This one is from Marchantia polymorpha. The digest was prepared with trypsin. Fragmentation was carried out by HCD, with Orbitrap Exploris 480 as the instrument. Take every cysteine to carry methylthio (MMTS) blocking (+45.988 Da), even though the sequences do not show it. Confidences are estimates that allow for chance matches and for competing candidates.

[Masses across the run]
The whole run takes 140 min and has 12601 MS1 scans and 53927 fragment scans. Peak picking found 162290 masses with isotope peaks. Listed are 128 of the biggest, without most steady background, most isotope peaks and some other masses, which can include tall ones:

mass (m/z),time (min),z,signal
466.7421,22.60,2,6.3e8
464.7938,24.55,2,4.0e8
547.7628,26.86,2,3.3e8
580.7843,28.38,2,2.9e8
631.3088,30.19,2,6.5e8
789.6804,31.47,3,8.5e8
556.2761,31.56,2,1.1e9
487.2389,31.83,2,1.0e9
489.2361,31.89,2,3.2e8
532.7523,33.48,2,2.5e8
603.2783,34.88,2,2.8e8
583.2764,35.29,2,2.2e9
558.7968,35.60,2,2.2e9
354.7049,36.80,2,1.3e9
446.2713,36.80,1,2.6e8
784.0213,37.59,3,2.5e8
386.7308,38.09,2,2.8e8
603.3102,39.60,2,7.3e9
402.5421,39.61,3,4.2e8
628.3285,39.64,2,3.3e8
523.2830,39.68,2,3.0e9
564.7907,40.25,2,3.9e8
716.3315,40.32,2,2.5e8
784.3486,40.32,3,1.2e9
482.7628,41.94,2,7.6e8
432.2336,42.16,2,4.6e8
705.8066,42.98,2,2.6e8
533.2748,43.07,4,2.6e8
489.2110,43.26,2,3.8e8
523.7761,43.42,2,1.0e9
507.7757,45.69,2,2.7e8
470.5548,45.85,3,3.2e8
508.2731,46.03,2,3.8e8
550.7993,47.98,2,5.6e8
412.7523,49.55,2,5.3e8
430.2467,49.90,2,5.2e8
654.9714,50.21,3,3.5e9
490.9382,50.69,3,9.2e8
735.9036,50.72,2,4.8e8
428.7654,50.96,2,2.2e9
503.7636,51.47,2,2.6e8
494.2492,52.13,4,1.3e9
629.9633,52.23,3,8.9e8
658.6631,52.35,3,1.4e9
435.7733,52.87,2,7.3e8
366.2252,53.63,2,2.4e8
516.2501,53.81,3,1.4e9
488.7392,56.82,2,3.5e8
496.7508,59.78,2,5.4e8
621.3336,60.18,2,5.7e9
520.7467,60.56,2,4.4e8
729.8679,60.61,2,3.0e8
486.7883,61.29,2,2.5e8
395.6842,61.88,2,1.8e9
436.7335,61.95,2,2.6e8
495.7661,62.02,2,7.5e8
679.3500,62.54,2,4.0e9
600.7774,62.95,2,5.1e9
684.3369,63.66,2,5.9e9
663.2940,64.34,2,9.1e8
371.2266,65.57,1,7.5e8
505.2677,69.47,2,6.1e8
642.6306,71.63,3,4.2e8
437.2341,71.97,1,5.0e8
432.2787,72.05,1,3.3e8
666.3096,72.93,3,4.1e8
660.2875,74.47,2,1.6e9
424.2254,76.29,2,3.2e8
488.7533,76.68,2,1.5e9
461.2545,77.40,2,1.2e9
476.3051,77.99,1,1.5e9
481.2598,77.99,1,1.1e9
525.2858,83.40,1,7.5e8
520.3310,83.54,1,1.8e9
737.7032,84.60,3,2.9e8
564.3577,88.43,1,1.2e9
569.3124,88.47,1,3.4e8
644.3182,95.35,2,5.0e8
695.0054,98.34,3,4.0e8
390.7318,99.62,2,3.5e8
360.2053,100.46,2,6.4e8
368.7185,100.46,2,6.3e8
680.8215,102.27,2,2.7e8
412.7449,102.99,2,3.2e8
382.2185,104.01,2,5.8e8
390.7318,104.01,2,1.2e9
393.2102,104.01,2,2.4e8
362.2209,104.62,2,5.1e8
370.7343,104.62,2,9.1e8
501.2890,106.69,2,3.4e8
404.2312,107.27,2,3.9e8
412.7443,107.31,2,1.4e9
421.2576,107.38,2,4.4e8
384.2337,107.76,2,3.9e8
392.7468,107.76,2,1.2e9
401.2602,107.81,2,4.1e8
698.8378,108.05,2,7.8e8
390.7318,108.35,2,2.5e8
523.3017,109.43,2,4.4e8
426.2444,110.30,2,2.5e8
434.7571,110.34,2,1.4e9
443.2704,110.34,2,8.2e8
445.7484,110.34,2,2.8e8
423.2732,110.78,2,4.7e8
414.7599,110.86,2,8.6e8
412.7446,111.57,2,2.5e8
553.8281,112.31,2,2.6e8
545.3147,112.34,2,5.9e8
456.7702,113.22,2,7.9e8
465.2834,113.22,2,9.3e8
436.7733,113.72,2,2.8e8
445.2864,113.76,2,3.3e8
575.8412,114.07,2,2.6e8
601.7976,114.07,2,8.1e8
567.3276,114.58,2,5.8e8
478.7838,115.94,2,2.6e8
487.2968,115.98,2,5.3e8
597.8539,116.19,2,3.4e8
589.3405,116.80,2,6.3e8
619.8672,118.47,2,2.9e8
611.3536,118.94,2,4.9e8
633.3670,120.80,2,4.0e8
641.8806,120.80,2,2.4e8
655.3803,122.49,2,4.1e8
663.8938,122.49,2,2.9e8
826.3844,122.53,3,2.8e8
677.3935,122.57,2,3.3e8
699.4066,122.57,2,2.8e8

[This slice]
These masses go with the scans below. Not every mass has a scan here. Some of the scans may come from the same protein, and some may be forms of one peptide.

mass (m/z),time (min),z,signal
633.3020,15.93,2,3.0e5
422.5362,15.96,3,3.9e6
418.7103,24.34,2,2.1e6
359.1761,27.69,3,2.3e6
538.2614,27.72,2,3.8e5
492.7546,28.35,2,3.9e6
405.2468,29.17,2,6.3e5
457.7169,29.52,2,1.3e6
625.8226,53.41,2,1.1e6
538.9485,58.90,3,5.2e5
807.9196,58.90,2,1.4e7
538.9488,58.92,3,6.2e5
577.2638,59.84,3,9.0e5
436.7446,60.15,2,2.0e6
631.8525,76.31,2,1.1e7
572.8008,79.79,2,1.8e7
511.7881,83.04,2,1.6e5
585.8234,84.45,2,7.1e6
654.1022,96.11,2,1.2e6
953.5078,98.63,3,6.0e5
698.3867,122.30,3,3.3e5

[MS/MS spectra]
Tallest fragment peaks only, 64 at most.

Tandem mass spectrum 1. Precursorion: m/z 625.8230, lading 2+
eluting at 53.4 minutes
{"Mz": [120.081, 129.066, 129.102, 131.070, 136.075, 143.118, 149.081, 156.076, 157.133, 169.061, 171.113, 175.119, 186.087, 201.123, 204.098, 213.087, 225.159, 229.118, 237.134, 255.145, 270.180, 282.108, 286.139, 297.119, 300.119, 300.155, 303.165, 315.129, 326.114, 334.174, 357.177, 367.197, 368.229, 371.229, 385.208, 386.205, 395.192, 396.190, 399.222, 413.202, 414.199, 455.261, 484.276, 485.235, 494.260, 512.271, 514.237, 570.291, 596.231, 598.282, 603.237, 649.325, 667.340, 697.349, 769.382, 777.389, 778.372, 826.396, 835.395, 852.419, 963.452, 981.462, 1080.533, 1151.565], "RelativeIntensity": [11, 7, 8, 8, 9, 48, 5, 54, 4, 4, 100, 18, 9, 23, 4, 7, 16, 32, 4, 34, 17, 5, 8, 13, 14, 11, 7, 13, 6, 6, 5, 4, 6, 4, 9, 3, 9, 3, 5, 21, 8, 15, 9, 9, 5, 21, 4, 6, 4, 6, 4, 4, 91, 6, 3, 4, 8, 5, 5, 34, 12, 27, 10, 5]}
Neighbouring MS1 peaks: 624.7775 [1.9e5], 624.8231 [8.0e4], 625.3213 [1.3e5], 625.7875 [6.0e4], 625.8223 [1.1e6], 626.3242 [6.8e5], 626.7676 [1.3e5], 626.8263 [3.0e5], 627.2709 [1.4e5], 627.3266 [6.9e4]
Labelled peaks: {"156.076": "y1", "255.145": "y2", "368.229": "y3", "455.261": "y4", "570.291": "y5", "667.340": "y6", "334.174": "y6++", "852.419": "y8", "981.462": "y9", "1080.533": "y10", "1151.565": "y11", "171.113": "b2", "270.180": "b3", "399.222": "b4", "237.134": "y2-H2O", "649.325": "y6-H2O", "777.389": "y7-H2O", "835.395": "y8-NH3", "963.452": "y9-H2O", "778.372": "b8-H2O", "143.118": "a2", "371.229": "a4", "186.087": "internal-GQ", "201.123": "internal-SI", "213.087": "internal-PD", "229.118": "internal-VE", "282.108": "internal-PDS-H2O", "286.139": "internal-VEG", "297.119": "internal-EGQ-H2O", "300.119": "internal-PDS", "300.155": "internal-AVE", "315.129": "internal-EGQ", "357.177": "internal-AVEG", "413.202": "internal-PDSI", "414.199": "internal-VEGQ", "512.271": "internal-PDSIV"}
Best hit: VAVEGQPDSIVH - confident, 99%
Source protein: Uncharacterized protein (Mp_1g11000, A0AAF6ANV0)

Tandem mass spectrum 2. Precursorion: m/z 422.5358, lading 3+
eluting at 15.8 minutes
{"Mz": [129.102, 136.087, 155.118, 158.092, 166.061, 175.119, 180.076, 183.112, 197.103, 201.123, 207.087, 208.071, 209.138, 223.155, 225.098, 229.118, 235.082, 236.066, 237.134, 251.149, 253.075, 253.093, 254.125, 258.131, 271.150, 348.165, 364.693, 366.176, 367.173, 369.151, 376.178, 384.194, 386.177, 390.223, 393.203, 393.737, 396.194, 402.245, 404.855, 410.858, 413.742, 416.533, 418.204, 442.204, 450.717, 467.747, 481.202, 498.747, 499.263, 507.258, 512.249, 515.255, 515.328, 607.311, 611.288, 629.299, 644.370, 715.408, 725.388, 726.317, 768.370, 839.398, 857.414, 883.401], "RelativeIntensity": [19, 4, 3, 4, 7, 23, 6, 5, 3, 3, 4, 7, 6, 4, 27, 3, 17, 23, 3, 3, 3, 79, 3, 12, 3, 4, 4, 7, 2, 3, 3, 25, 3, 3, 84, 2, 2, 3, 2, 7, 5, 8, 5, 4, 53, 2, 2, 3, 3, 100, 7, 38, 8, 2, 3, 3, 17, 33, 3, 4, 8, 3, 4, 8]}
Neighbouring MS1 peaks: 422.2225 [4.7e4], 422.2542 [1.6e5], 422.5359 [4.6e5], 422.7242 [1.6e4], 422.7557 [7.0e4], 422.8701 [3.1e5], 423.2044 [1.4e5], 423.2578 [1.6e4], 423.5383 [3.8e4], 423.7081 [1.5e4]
Labelled peaks: {"175.119": "y1", "418.204": "y4", "515.255": "y5", "258.131": "y5++", "364.693": "y7++", "393.203": "y8++", "450.717": "y9++", "507.258": "y10++", "253.093": "b2", "366.176": "b3", "481.202": "b4", "376.178": "b7++", "158.092": "y1-NH3", "768.370": "y8-NH3", "384.194": "y8-H2O++", "883.401": "y9-NH3", "442.204": "y9-NH3++", "498.747": "y10-NH3++", "235.082": "b2-H2O", "348.165": "b3-H2O", "367.173": "b7-H2O++", "225.098": "a2", "416.533": "parent-H2O+++", "201.123": "internal-LD-CO", "223.155": "internal-HL-CO", "229.118": "internal-LD", "251.149": "internal-HL", "271.150": "internal-GGR", "386.177": "internal-DGGR"}
Best hit: DHLDGGRPGGER - confident, 99%
Source protein: Uncharacterized protein (Mp_1g11000, A0AAF6ANV0)
Another precursor seems to contribute: KAELVQR (2+), giving y3 402.245, y4 515.328, y5 644.370, y6 715.408

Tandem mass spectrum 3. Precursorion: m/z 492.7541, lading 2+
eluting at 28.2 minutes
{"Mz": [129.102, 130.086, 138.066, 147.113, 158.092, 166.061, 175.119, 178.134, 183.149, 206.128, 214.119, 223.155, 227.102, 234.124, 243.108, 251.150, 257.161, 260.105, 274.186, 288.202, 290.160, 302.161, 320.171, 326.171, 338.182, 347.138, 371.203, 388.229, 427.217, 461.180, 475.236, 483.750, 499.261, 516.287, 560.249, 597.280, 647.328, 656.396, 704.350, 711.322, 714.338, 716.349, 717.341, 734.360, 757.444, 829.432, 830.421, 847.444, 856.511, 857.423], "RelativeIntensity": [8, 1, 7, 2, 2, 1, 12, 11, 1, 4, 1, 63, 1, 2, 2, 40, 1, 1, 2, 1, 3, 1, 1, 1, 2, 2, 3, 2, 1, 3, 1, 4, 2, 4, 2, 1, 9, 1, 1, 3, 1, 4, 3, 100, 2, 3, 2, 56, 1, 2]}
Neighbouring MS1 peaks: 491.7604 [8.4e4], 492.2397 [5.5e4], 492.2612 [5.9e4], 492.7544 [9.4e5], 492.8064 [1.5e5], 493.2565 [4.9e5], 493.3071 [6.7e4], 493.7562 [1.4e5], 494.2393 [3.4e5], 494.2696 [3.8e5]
Labelled peaks: {"175.119": "y1", "274.186": "y2", "388.229": "y3", "516.287": "y4", "647.328": "y5", "734.360": "y6", "847.444": "y7", "251.150": "b2", "338.182": "b3", "597.280": "b5", "711.322": "b6", "158.092": "y1-NH3", "257.161": "y2-NH3", "371.203": "y3-NH3", "499.261": "y4-NH3", "716.349": "y6-H2O", "829.432": "y7-H2O", "830.421": "y7-NH3", "320.171": "b3-H2O", "223.155": "a2", "483.750": "parent-H2O++", "214.119": "internal-NV", "243.108": "internal-QN", "260.105": "internal-MQ", "347.138": "internal-SMQ", "461.180": "internal-SMQN"}
Best hit: HLSMQNVR - confident, 99%
Source protein: Uncharacterized protein (Mp_1g11000, A0AAF6ANV0)

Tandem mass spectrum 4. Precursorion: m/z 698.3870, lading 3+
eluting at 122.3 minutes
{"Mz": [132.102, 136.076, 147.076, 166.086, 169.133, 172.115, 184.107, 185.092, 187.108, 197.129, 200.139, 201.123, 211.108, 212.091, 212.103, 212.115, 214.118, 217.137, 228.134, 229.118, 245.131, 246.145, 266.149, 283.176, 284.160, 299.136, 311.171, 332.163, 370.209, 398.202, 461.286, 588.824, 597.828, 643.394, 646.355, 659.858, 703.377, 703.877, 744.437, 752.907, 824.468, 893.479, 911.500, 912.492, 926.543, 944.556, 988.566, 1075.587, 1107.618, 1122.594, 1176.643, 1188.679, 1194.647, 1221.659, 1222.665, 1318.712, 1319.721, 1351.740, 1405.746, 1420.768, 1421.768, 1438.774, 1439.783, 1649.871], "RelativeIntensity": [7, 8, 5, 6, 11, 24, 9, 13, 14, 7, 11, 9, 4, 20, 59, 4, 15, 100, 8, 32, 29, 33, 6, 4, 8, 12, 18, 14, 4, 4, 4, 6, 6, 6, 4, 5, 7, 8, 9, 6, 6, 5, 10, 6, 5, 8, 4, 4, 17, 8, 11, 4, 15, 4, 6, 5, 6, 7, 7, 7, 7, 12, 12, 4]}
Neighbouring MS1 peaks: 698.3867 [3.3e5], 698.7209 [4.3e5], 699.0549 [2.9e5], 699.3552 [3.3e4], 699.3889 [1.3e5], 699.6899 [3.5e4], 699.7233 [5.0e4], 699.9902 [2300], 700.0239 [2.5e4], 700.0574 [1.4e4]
Labelled peaks: {"132.102": "y1", "246.145": "y2", "245.131": "b2", "332.163": "b3", "988.566": "b9", "1075.587": "b10", "1188.679": "b11", "1351.740": "b12", "1438.774": "b13", "1649.871": "b15", "228.134": "y2-H2O", "229.118": "y2-NH3", "1420.768": "b13-H2O", "217.137": "a2", "266.149": "internal-SPV-H2O", "284.160": "internal-SPV", "299.136": "internal-SPN", "311.171": "internal-PNV", "398.202": "internal-SPNV", "461.286": "internal-PIHL", "136.076": "immonium Y", "1421.768": "b13-H2O M+1", "1439.783": "b13 M+1"}
Best hit: MISPVPIHLSIYSPNVVNL - confident, 99%
Source protein: Uncharacterized protein (Mp_1g11000, A0AAF6ANV0)

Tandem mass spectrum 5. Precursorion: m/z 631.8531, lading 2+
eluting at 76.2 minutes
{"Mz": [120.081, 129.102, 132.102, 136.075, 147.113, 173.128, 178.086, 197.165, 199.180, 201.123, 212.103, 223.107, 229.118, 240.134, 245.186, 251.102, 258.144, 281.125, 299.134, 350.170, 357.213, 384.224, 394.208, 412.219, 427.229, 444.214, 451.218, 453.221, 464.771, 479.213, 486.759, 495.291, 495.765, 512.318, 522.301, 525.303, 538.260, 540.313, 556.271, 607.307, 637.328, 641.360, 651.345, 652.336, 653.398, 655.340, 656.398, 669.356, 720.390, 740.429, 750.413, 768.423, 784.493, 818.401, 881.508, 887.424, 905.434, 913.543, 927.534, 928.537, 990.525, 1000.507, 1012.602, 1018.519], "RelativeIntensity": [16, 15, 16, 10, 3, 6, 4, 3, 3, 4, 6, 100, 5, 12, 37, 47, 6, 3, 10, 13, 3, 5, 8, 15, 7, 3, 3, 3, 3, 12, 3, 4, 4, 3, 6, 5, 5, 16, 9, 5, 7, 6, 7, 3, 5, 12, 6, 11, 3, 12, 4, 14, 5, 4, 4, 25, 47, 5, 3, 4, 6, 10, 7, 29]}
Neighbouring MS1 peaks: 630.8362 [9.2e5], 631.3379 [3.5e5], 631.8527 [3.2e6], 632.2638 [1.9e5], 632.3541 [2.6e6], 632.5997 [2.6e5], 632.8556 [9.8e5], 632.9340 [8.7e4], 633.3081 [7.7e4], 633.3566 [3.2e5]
Labelled peaks: {"132.102": "y1", "245.186": "y2", "656.398": "y6", "784.493": "y7", "1012.602": "y9", "251.102": "b2", "350.170": "b3", "479.213": "b4", "607.307": "b5", "818.401": "b7", "905.434": "b8", "453.221": "b8++", "1018.519": "b9", "887.424": "b8-H2O", "444.214": "b8-H2O++", "1000.507": "b9-H2O", "223.107": "a2", "451.218": "a4", "990.525": "a9", "173.128": "internal-SI-CO", "201.123": "internal-SI", "212.103": "internal-PN", "229.118": "internal-VE", "240.134": "internal-EK-H2O", "258.144": "internal-EK", "281.125": "internal-PNS-H2O", "299.134": "internal-PNS", "357.213": "internal-VEK", "412.219": "internal-PNSI", "427.229": "internal-KPNS", "525.303": "internal-PNSII", "136.075": "immonium Y"}
Best hit: SYVEKPNSIIL - confident, 99%
Source protein: Uncharacterized protein (Mp_1g11000, A0AAF6ANV0)

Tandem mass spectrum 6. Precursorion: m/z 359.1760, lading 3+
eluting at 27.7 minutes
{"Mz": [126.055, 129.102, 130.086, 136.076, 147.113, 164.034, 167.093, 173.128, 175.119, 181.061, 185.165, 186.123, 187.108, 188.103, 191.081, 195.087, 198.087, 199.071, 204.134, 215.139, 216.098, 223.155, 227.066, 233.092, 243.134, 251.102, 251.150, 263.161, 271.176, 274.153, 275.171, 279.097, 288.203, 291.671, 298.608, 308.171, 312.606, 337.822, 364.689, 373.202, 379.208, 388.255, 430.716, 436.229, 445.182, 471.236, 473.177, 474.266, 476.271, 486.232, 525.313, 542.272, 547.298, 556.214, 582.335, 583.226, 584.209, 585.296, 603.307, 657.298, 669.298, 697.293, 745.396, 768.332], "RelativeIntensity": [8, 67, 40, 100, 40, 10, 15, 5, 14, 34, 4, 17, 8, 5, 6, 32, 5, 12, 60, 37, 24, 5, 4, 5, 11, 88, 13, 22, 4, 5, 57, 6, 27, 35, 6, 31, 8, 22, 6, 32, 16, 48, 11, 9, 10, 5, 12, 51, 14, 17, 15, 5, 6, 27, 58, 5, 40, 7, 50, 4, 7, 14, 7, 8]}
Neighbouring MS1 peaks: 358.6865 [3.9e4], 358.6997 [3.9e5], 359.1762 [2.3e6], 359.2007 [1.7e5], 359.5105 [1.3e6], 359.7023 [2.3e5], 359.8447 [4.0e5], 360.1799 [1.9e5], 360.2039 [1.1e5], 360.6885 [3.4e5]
Labelled peaks: {"147.113": "y1", "204.134": "y2", "275.171": "y3", "388.255": "y4", "525.313": "y5", "263.161": "y5++", "582.335": "y6", "291.671": "y6++", "745.396": "y7", "373.202": "y7++", "430.716": "y8++", "216.098": "b2", "129.102": "y1-H2O", "130.086": "y1-NH3", "186.123": "y2-H2O", "187.108": "y2-NH3", "364.689": "y7-NH3++", "486.232": "y9-NH3++", "198.087": "b2-H2O", "199.071": "b2-NH3", "188.103": "a2", "167.093": "internal-GH-CO", "195.087": "internal-GH", "223.155": "internal-HL-CO", "251.102": "internal-DY-CO", "251.150": "internal-HL", "279.097": "internal-DY", "308.171": "internal-GHL", "379.208": "internal-GHLA", "471.236": "internal-YGHL", "473.177": "internal-DYGH", "136.076": "immonium Y"}
Best hit: SQDYGHLAGK - confident, 99%
Source protein: Uncharacterized protein (Mp_1g11000, A0AAF6ANV0)

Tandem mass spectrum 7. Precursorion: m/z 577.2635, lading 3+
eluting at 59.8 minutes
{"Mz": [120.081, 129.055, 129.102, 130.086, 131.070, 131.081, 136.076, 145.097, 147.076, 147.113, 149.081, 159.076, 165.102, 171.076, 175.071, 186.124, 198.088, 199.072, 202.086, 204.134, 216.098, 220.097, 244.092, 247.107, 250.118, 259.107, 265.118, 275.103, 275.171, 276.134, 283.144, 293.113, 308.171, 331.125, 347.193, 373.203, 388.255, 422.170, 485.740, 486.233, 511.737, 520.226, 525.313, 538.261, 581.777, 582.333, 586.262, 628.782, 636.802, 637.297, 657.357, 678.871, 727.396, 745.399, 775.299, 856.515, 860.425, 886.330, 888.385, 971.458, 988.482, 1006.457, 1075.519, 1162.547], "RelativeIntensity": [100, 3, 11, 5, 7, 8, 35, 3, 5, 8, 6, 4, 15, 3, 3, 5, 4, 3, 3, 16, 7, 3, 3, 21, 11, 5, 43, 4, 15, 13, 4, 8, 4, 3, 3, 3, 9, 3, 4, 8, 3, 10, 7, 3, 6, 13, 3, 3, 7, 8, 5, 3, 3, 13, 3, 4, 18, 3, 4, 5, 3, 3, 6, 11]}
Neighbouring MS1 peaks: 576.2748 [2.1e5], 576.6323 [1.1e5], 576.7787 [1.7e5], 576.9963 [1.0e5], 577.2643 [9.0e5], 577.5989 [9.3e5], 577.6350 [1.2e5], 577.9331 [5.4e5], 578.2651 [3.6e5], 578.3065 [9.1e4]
Relative to scan 6, the neutral mass is about 654.26 Da heavier. The peaks in common include that scan's y1, y2, y3, y4, y5, y6, y7 and y7++.
Labelled peaks: {"147.113": "y1", "204.134": "y2", "275.171": "y3", "388.255": "y4", "525.313": "y5", "582.333": "y6", "745.399": "y7", "373.203": "y7++", "860.425": "y8", "988.482": "y9", "1075.519": "y10", "538.261": "y10++", "1162.547": "y11", "581.777": "y11++", "293.113": "b2", "129.102": "y1-H2O", "130.086": "y1-NH3", "186.124": "y2-H2O", "971.458": "y9-NH3", "485.740": "y9-H2O++", "486.233": "y9-NH3++", "636.802": "y12-H2O++", "637.297": "y12-NH3++", "275.103": "b2-H2O", "422.170": "b3-H2O", "265.118": "a2", "147.076": "internal-SS-CO", "175.071": "internal-SS", "198.088": "internal-QS-H2O", "216.098": "internal-QS", "244.092": "internal-QD", "276.134": "internal-FQ", "308.171": "internal-GHL", "331.125": "internal-SQD", "120.081": "immonium F", "136.076": "immonium Y"}
Best hit: EYFQSSQDYGHLAGK - confident, 99%
Source protein: Uncharacterized protein (Mp_1g11000, A0AAF6ANV0)

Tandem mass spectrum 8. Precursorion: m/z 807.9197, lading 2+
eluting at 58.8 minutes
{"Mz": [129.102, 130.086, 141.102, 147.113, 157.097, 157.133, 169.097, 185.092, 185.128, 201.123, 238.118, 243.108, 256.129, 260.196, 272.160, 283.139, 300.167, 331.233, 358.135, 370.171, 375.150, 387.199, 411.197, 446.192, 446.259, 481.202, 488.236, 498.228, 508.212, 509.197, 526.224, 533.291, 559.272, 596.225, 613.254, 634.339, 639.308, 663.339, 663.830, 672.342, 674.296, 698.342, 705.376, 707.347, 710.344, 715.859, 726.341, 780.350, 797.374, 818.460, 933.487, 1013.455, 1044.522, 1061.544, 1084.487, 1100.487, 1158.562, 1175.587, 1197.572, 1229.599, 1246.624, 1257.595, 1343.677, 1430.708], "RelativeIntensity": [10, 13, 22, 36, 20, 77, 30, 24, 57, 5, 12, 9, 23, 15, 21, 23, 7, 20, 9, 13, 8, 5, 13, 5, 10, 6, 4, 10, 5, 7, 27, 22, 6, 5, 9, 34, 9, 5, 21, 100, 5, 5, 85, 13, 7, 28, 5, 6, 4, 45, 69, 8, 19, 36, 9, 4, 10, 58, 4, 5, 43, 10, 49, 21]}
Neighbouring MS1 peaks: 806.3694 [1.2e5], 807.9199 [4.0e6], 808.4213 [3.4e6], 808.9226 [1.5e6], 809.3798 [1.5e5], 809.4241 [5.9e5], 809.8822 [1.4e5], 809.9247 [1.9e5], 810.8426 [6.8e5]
Labelled peaks: {"147.113": "y1", "260.196": "y2", "331.233": "y3", "446.259": "y4", "533.291": "y5", "634.339": "y6", "705.376": "y7", "818.460": "y8", "933.487": "y9", "1061.544": "y10", "1175.587": "y11", "1246.624": "y12", "1343.677": "y13", "672.342": "y13++", "1430.708": "y14", "715.859": "y14++", "185.128": "b2", "272.160": "b3", "797.374": "b8", "129.102": "y1-H2O", "130.086": "y1-NH3", "1044.522": "y10-NH3", "1158.562": "y11-NH3", "1229.599": "y12-NH3", "663.339": "y13-H2O++", "663.830": "y13-NH3++", "707.347": "y14-NH3++", "780.350": "b8-NH3", "157.133": "a2", "141.102": "internal-PA-CO", "157.097": "internal-SP-CO", "169.097": "internal-PA", "185.092": "internal-SP", "201.123": "internal-IS", "238.118": "internal-SPA-H2O", "243.108": "internal-NQ", "256.129": "internal-SPA", "283.139": "internal-PAN", "358.135": "internal-NQD", "370.171": "internal-SPAN", "375.150": "internal-ATSD", "411.197": "internal-PANQ", "526.224": "internal-PANQD", "639.308": "internal-PANQDI"}
Best hit: AISPANQDIATSDAIK - confident, 99%
Source protein: Uncharacterized protein (Mp_1g11000, A0AAF6ANV0)

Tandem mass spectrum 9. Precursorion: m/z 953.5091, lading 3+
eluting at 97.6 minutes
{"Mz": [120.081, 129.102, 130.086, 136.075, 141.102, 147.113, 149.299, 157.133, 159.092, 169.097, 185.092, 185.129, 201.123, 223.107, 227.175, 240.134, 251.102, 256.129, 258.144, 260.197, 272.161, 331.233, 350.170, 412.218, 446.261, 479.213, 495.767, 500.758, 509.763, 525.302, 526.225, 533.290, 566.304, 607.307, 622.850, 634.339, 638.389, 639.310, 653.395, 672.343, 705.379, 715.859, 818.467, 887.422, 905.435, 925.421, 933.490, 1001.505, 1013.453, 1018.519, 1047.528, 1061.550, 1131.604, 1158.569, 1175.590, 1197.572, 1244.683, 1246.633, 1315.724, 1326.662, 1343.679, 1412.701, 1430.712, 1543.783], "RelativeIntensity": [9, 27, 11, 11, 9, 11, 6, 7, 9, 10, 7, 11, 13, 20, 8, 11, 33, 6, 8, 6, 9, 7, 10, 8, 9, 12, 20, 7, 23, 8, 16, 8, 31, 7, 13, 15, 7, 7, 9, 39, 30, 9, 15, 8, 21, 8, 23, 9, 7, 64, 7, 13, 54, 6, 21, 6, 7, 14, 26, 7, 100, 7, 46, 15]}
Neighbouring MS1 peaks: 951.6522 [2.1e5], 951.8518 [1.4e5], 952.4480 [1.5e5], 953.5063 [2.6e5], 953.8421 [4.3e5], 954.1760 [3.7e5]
Relative to scan 8, this peptide measures about 1243.68 Da heavier. The peaks in common include scan 8's y9, y10, y11, y12, y13, y13++, y14 and y14++.
Labelled peaks: {"147.113": "y1", "260.197": "y2", "331.233": "y3", "446.261": "y4", "533.290": "y5", "634.339": "y6", "705.379": "y7", "818.467": "y8", "933.490": "y9", "1061.550": "y10", "1175.590": "y11", "1246.633": "y12", "1343.679": "y13", "672.343": "y13++", "1430.712": "y14", "715.859": "y14++", "1543.783": "y15", "251.102": "b2", "350.170": "b3", "479.213": "b4", "607.307": "b5", "905.435": "b8", "1018.519": "b9", "509.763": "b9++", "1131.604": "b10", "566.304": "b10++", "1244.683": "b11", "622.850": "b11++", "1315.724": "b12", "129.102": "y1-H2O", "130.086": "y1-NH3", "258.144": "y5-H2O++", "1158.569": "y11-NH3", "1326.662": "y13-NH3", "1412.701": "y14-H2O", "887.422": "b8-H2O", "500.758": "b9-H2O++", "223.107": "a2", "141.102": "internal-PA-CO", "157.133": "internal-LA-CO", "169.097": "internal-PA", "185.092": "internal-SP", "185.129": "internal-LA", "201.123": "internal-SI", "227.175": "internal-II", "256.129": "internal-SPA", "272.161": "internal-AIS", "412.218": "internal-PNSI", "525.302": "internal-PNSII", "526.225": "internal-PANQD", "638.389": "internal-PNSIIL", "639.310": "internal-PANQDI", "136.075": "immonium Y"}
Best hit: SYVEKPNSIILAISPANQDIATSDAIK - confident, 99%
Source protein: Uncharacterized protein (Mp_1g11000, A0AAF6ANV0)

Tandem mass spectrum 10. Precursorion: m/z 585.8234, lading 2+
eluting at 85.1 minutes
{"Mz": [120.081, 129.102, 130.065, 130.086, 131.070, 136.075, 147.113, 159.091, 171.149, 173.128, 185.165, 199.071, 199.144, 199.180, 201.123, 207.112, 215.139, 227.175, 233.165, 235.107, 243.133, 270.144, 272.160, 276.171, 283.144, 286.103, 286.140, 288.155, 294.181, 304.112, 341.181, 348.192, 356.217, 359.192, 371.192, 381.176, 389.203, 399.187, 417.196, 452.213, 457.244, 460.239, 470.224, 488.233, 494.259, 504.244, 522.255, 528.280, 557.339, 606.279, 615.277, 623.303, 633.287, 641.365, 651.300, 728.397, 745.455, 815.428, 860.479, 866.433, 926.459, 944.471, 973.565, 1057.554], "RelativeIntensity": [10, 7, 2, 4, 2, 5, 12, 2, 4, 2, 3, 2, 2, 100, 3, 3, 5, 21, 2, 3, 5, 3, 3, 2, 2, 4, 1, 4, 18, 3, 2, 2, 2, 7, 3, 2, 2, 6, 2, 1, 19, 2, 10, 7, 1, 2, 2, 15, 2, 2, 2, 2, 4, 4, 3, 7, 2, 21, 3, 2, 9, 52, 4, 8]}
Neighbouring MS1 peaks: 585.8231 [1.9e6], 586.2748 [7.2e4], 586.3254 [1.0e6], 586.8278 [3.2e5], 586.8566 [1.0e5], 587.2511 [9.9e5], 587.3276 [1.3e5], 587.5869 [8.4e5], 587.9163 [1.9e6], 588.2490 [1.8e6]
Labelled peaks: {"147.113": "y1", "294.181": "y2", "457.244": "y3", "528.280": "y4", "641.365": "y5", "728.397": "y6", "815.428": "y7", "944.471": "y8", "1057.554": "y9", "227.175": "b2", "356.217": "b3", "129.102": "y1-H2O", "130.086": "y1-NH3", "276.171": "y2-H2O", "926.459": "y8-H2O", "199.180": "a2", "173.128": "internal-SI-CO", "201.123": "internal-SI", "207.112": "internal-AY-CO", "215.139": "internal-IE-CO", "235.107": "internal-AY", "243.133": "internal-IE", "270.144": "internal-SSI-H2O", "272.160": "internal-SIA", "286.103": "internal-ESS-H2O", "288.155": "internal-SSI", "304.112": "internal-ESS", "348.192": "internal-IAY", "359.192": "internal-SSIA", "417.196": "internal-IESS", "120.081": "immonium F", "136.075": "immonium Y"}
Best hit: LIESSIAYFK - tentative, 50%; LIESSLAYFK - tentative, 50%
I/L variants: identical fragment masses.
Source protein: Uncharacterized protein (Mp_1g11000, A0AAF6ANV0)

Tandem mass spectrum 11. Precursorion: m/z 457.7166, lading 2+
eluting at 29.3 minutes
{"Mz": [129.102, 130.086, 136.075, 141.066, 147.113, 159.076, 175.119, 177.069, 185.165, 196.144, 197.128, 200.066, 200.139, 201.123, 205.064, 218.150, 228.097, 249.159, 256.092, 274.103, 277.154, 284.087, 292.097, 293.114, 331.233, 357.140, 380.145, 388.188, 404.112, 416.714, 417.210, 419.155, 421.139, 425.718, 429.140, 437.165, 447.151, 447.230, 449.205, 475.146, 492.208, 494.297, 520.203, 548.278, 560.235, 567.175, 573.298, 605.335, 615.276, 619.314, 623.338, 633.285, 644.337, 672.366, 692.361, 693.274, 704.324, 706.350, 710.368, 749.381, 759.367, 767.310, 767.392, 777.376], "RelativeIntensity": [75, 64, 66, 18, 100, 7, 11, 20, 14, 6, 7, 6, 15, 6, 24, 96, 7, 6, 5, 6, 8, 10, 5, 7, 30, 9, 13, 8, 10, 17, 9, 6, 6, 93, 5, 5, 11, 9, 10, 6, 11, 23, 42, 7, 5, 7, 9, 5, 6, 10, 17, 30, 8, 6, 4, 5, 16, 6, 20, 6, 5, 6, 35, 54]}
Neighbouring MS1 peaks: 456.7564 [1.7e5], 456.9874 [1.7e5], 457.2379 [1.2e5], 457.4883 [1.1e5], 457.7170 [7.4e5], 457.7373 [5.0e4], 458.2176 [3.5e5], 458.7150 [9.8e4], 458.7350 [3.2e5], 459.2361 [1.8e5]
Labelled peaks: {"147.113": "y1", "218.150": "y2", "331.233": "y3", "494.297": "y4", "623.338": "y5", "710.368": "y6", "767.392": "y7", "205.064": "b2", "292.097": "b3", "421.139": "b4", "129.102": "y1-H2O", "130.086": "y1-NH3", "200.139": "y2-H2O", "201.123": "y2-NH3", "692.361": "y6-H2O", "749.381": "y7-H2O", "141.066": "b2-CH4SO", "228.097": "b3-CH4SO", "357.140": "b4-CH4SO", "520.203": "b5-CH4SO", "633.285": "b6-CH4SO", "704.324": "b7-CH4SO", "177.069": "a2", "425.718": "parent-CH4SO++", "449.205": "parent-NH3++", "249.159": "internal-YL-CO", "256.092": "internal-GSE-H2O", "274.103": "internal-GSE", "277.154": "internal-YL", "293.114": "internal-EY", "380.145": "internal-SEY", "437.165": "internal-GSEY", "136.075": "immonium Y"}
Best hit: M[+15.9949]GSEYLAK - confident, 99%
Source protein: Uncharacterized protein (Mp_1g11000, A0AAF6ANV0)

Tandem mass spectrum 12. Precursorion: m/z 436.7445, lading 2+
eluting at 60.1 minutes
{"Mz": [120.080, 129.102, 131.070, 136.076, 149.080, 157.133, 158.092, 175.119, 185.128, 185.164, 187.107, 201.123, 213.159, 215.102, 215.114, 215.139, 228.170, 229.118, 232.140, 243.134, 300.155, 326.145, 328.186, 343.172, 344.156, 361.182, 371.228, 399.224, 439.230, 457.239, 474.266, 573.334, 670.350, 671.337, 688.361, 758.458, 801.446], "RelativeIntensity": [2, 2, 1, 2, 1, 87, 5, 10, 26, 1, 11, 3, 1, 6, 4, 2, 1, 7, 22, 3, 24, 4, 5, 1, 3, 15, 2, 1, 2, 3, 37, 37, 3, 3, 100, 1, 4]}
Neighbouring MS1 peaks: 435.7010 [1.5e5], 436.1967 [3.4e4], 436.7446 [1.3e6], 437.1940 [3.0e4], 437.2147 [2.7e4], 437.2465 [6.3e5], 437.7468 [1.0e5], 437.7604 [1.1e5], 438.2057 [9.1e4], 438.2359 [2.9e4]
Labelled peaks: {"175.119": "y1", "232.140": "y2", "361.182": "y3", "474.266": "y4", "573.334": "y5", "688.361": "y6", "801.446": "y7", "185.128": "b2", "300.155": "b3", "399.224": "b4", "158.092": "y1-NH3", "215.114": "y2-NH3", "343.172": "y3-H2O", "344.156": "y3-NH3", "457.239": "y4-NH3", "670.350": "y6-H2O", "671.337": "y6-NH3", "157.133": "a2", "371.228": "a4", "185.164": "internal-VL-CO", "187.107": "internal-DV-CO", "201.123": "internal-LD-CO", "213.159": "internal-VL", "215.102": "internal-DV", "215.139": "internal-LE-CO", "229.118": "internal-LD", "243.134": "internal-LE", "328.186": "internal-LDV"}
Best hit: ALDVLEGR - confident, 99%
Source protein: Uncharacterized protein (Mp_1g11000, A0AAF6ANV0)

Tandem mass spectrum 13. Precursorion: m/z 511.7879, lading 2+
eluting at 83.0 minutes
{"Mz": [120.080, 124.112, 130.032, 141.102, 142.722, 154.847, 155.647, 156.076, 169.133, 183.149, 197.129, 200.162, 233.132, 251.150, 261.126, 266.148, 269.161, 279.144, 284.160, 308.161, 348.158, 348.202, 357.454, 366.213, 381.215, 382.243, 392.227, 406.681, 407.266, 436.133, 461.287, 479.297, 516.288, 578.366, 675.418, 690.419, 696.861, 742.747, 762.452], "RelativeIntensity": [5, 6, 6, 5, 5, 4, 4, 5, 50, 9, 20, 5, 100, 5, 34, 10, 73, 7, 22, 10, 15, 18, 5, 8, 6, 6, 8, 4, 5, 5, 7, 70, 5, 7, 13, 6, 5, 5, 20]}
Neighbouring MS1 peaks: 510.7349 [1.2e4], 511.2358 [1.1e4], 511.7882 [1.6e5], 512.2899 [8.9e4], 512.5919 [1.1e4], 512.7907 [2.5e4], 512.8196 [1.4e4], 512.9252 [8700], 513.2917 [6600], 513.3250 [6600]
Labelled peaks: {"269.161": "y2", "382.243": "y3", "479.297": "y4", "578.366": "y5", "675.418": "y6", "762.452": "y7", "261.126": "b2", "348.158": "b3", "251.150": "y2-H2O", "461.287": "y4-H2O", "197.129": "b2-CH4SO", "284.160": "b3-CH4SO", "381.215": "b4-CH4SO", "690.419": "b7-CH4SO", "233.132": "a2", "348.202": "internal-PIH", "407.266": "internal-PVPI"}
Best hit: M[+15.9949]ISPVPIHL - confident, 99%
Source protein: Uncharacterized protein (Mp_1g11000, A0AAF6ANV0)

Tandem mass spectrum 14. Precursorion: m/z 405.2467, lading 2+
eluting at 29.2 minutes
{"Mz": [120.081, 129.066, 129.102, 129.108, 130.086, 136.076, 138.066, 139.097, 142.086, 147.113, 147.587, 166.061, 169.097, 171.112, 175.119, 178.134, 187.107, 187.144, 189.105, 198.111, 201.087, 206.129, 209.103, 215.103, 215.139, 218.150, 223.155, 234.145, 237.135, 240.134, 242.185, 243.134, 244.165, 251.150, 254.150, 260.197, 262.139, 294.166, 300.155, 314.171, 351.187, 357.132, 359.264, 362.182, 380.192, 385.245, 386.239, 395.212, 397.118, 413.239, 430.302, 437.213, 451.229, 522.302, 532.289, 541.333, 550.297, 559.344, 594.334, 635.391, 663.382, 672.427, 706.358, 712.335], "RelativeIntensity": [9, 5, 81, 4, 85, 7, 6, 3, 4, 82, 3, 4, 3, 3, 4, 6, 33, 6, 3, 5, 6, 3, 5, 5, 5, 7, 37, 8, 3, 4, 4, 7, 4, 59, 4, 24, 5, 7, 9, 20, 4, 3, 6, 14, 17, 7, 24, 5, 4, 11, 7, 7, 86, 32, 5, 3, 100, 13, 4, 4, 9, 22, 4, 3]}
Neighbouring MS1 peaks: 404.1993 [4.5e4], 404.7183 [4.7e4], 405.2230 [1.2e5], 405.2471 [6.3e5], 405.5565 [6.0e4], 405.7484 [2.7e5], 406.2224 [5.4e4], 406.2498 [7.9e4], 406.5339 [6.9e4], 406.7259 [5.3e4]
Labelled peaks: {"147.113": "y1", "260.197": "y2", "359.264": "y3", "430.302": "y4", "559.344": "y5", "672.427": "y6", "251.150": "b2", "380.192": "b3", "451.229": "b4", "550.297": "b5", "663.382": "b6", "129.102": "y1-H2O", "130.086": "y1-NH3", "242.185": "y2-H2O", "541.333": "y5-H2O", "362.182": "b3-H2O", "532.289": "b5-H2O", "223.155": "a2", "522.302": "a5", "635.391": "a6", "171.112": "internal-AV", "201.087": "internal-EA", "215.139": "internal-LE-CO", "243.134": "internal-LE", "300.155": "internal-EAV", "314.171": "internal-LEA", "413.239": "internal-LEAV"}
Best hit: HLEAVIK - confident, 99%
Source protein: Uncharacterized protein (Mp_1g11000, A0AAF6ANV0)

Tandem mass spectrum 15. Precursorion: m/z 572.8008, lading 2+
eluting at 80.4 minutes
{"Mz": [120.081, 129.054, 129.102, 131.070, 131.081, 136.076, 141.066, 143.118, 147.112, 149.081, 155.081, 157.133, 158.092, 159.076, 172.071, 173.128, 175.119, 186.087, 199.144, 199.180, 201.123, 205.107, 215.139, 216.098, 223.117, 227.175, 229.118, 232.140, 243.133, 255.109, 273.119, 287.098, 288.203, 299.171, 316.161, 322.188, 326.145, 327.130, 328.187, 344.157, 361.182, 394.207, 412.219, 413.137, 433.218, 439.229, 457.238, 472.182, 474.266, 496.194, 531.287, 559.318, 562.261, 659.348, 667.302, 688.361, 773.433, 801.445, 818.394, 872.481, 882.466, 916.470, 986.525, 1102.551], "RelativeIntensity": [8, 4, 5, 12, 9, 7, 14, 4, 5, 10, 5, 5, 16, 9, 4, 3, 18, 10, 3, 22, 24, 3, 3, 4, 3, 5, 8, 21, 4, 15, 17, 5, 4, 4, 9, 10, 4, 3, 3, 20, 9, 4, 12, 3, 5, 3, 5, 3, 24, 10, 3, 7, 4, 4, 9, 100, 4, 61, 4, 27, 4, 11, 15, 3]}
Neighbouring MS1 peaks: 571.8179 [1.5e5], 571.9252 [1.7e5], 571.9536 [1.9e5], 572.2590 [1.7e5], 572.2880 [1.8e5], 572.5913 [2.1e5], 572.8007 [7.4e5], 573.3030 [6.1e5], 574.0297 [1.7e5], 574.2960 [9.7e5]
Against scan 12, the neutral mass is about 272.11 Da heavier. Recurring here: that scan's y1, y2, y3, y4, y6 and y7. Moved by the same mass: that scan's b2 to 457.238 (b5 here).
Labelled peaks: {"175.119": "y1", "232.140": "y2", "361.182": "y3", "474.266": "y4", "688.361": "y6", "801.445": "y7", "872.481": "y8", "986.525": "y9", "159.076": "b2", "273.119": "b3", "344.157": "b4", "457.238": "b5", "158.092": "y1-NH3", "141.066": "b2-H2O", "255.109": "b3-H2O", "326.145": "b4-H2O", "327.130": "b4-NH3", "439.229": "b5-H2O", "131.081": "a2", "316.161": "a4", "186.087": "internal-NA", "201.123": "internal-LD-CO", "215.139": "internal-LE-CO", "216.098": "internal-TN", "229.118": "internal-LD", "243.133": "internal-LE", "299.171": "internal-NAL", "328.187": "internal-LDV"}
Best hit: GTNALDVLEGR - confident, 99%
Source protein: Uncharacterized protein (Mp_1g11000, A0AAF6ANV0)

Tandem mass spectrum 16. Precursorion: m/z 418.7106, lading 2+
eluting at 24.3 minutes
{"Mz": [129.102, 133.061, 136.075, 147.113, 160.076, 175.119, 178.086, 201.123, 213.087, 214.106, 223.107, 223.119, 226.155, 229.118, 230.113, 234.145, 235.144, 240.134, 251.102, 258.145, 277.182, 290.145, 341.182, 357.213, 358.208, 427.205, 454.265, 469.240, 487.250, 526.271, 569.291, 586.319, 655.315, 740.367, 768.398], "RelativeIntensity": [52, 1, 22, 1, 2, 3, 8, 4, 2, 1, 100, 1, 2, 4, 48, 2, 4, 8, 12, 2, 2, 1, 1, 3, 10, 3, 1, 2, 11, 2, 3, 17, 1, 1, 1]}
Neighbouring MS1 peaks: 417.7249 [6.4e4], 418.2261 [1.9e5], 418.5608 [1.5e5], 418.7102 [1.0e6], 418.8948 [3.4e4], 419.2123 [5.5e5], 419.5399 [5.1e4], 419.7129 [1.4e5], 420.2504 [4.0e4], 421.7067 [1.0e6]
Against scan 5, the neutral mass is about 426.29 Da lighter. The peaks in common include scan 5's b2. Moved by the same mass: that scan's y6 to 230.113 (y2 here), y7 to 358.208 (y3 here), y9 to 586.319 (y5 here).
Labelled peaks: {"133.061": "y1", "230.113": "y2", "358.208": "y3", "487.250": "y4", "586.319": "y5", "251.102": "b2", "213.087": "y2-NH3", "341.182": "y3-NH3", "469.240": "y4-H2O", "569.291": "y5-NH3", "223.107": "a2", "201.123": "internal-VE-CO", "226.155": "internal-KP", "229.118": "internal-VE", "240.134": "internal-EK-H2O", "258.145": "internal-EK", "357.213": "internal-VEK", "454.265": "internal-VEKP", "136.075": "immonium Y"}
Best hit: SYVEKPN - confident, 99%
Source protein: Uncharacterized protein (Mp_1g11000, A0AAF6ANV0)

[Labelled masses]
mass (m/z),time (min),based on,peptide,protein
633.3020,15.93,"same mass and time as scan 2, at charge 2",DHLDGGRPGGER,Uncharacterized protein (A0AAF6ANV0)
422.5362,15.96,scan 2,DHLDGGRPGGER,Uncharacterized protein (A0AAF6ANV0)
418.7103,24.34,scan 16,SYVEKPN,Uncharacterized protein (A0AAF6ANV0)
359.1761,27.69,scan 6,SQDYGHLAGK,Uncharacterized protein (A0AAF6ANV0)
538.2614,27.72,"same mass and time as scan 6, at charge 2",SQDYGHLAGK,Uncharacterized protein (A0AAF6ANV0)
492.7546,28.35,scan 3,HLSMQNVR,Uncharacterized protein (A0AAF6ANV0)
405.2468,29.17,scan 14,HLEAVIK,Uncharacterized protein (A0AAF6ANV0)
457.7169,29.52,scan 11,M[+15.9949]GSEYLAK,Uncharacterized protein (A0AAF6ANV0)
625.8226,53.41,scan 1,VAVEGQPDSIVH,Uncharacterized protein (A0AAF6ANV0)
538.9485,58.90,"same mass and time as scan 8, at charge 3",AISPANQDIATSDAIK,Uncharacterized protein (A0AAF6ANV0)
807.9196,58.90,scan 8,AISPANQDIATSDAIK,Uncharacterized protein (A0AAF6ANV0)
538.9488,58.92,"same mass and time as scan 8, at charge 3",AISPANQDIATSDAIK,Uncharacterized protein (A0AAF6ANV0)
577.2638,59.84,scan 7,EYFQSSQDYGHLAGK,Uncharacterized protein (A0AAF6ANV0)
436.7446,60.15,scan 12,ALDVLEGR,Uncharacterized protein (A0AAF6ANV0)
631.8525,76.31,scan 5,SYVEKPNSIIL,Uncharacterized protein (A0AAF6ANV0)
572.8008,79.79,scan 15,GTNALDVLEGR,Uncharacterized protein (A0AAF6ANV0)
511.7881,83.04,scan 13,M[+15.9949]ISPVPIHL,Uncharacterized protein (A0AAF6ANV0)
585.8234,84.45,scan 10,LIESSIAYFK (I or L uncertain),Uncharacterized protein (A0AAF6ANV0)
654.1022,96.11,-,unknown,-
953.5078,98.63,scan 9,SYVEKPNSIILAISPANQDIATSDAIK,Uncharacterized protein (A0AAF6ANV0)
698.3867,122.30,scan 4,MISPVPIHLSIYSPNVVNL,Uncharacterized protein (A0AAF6ANV0)

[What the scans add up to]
- Scans 1, 2, 3, 4, 5, 6, 7, 8, 9, 10, 11, 12, 13, 14, 15 and 16: 16 peptides of Uncharacterized protein (Mp_1g11000, A0AAF6ANV0). These scans cover residues 119-137, 148-159, 167-193, 218-228, 262-284, 289-295, 347-358, 379-386 and 409-418 of its 711 residues.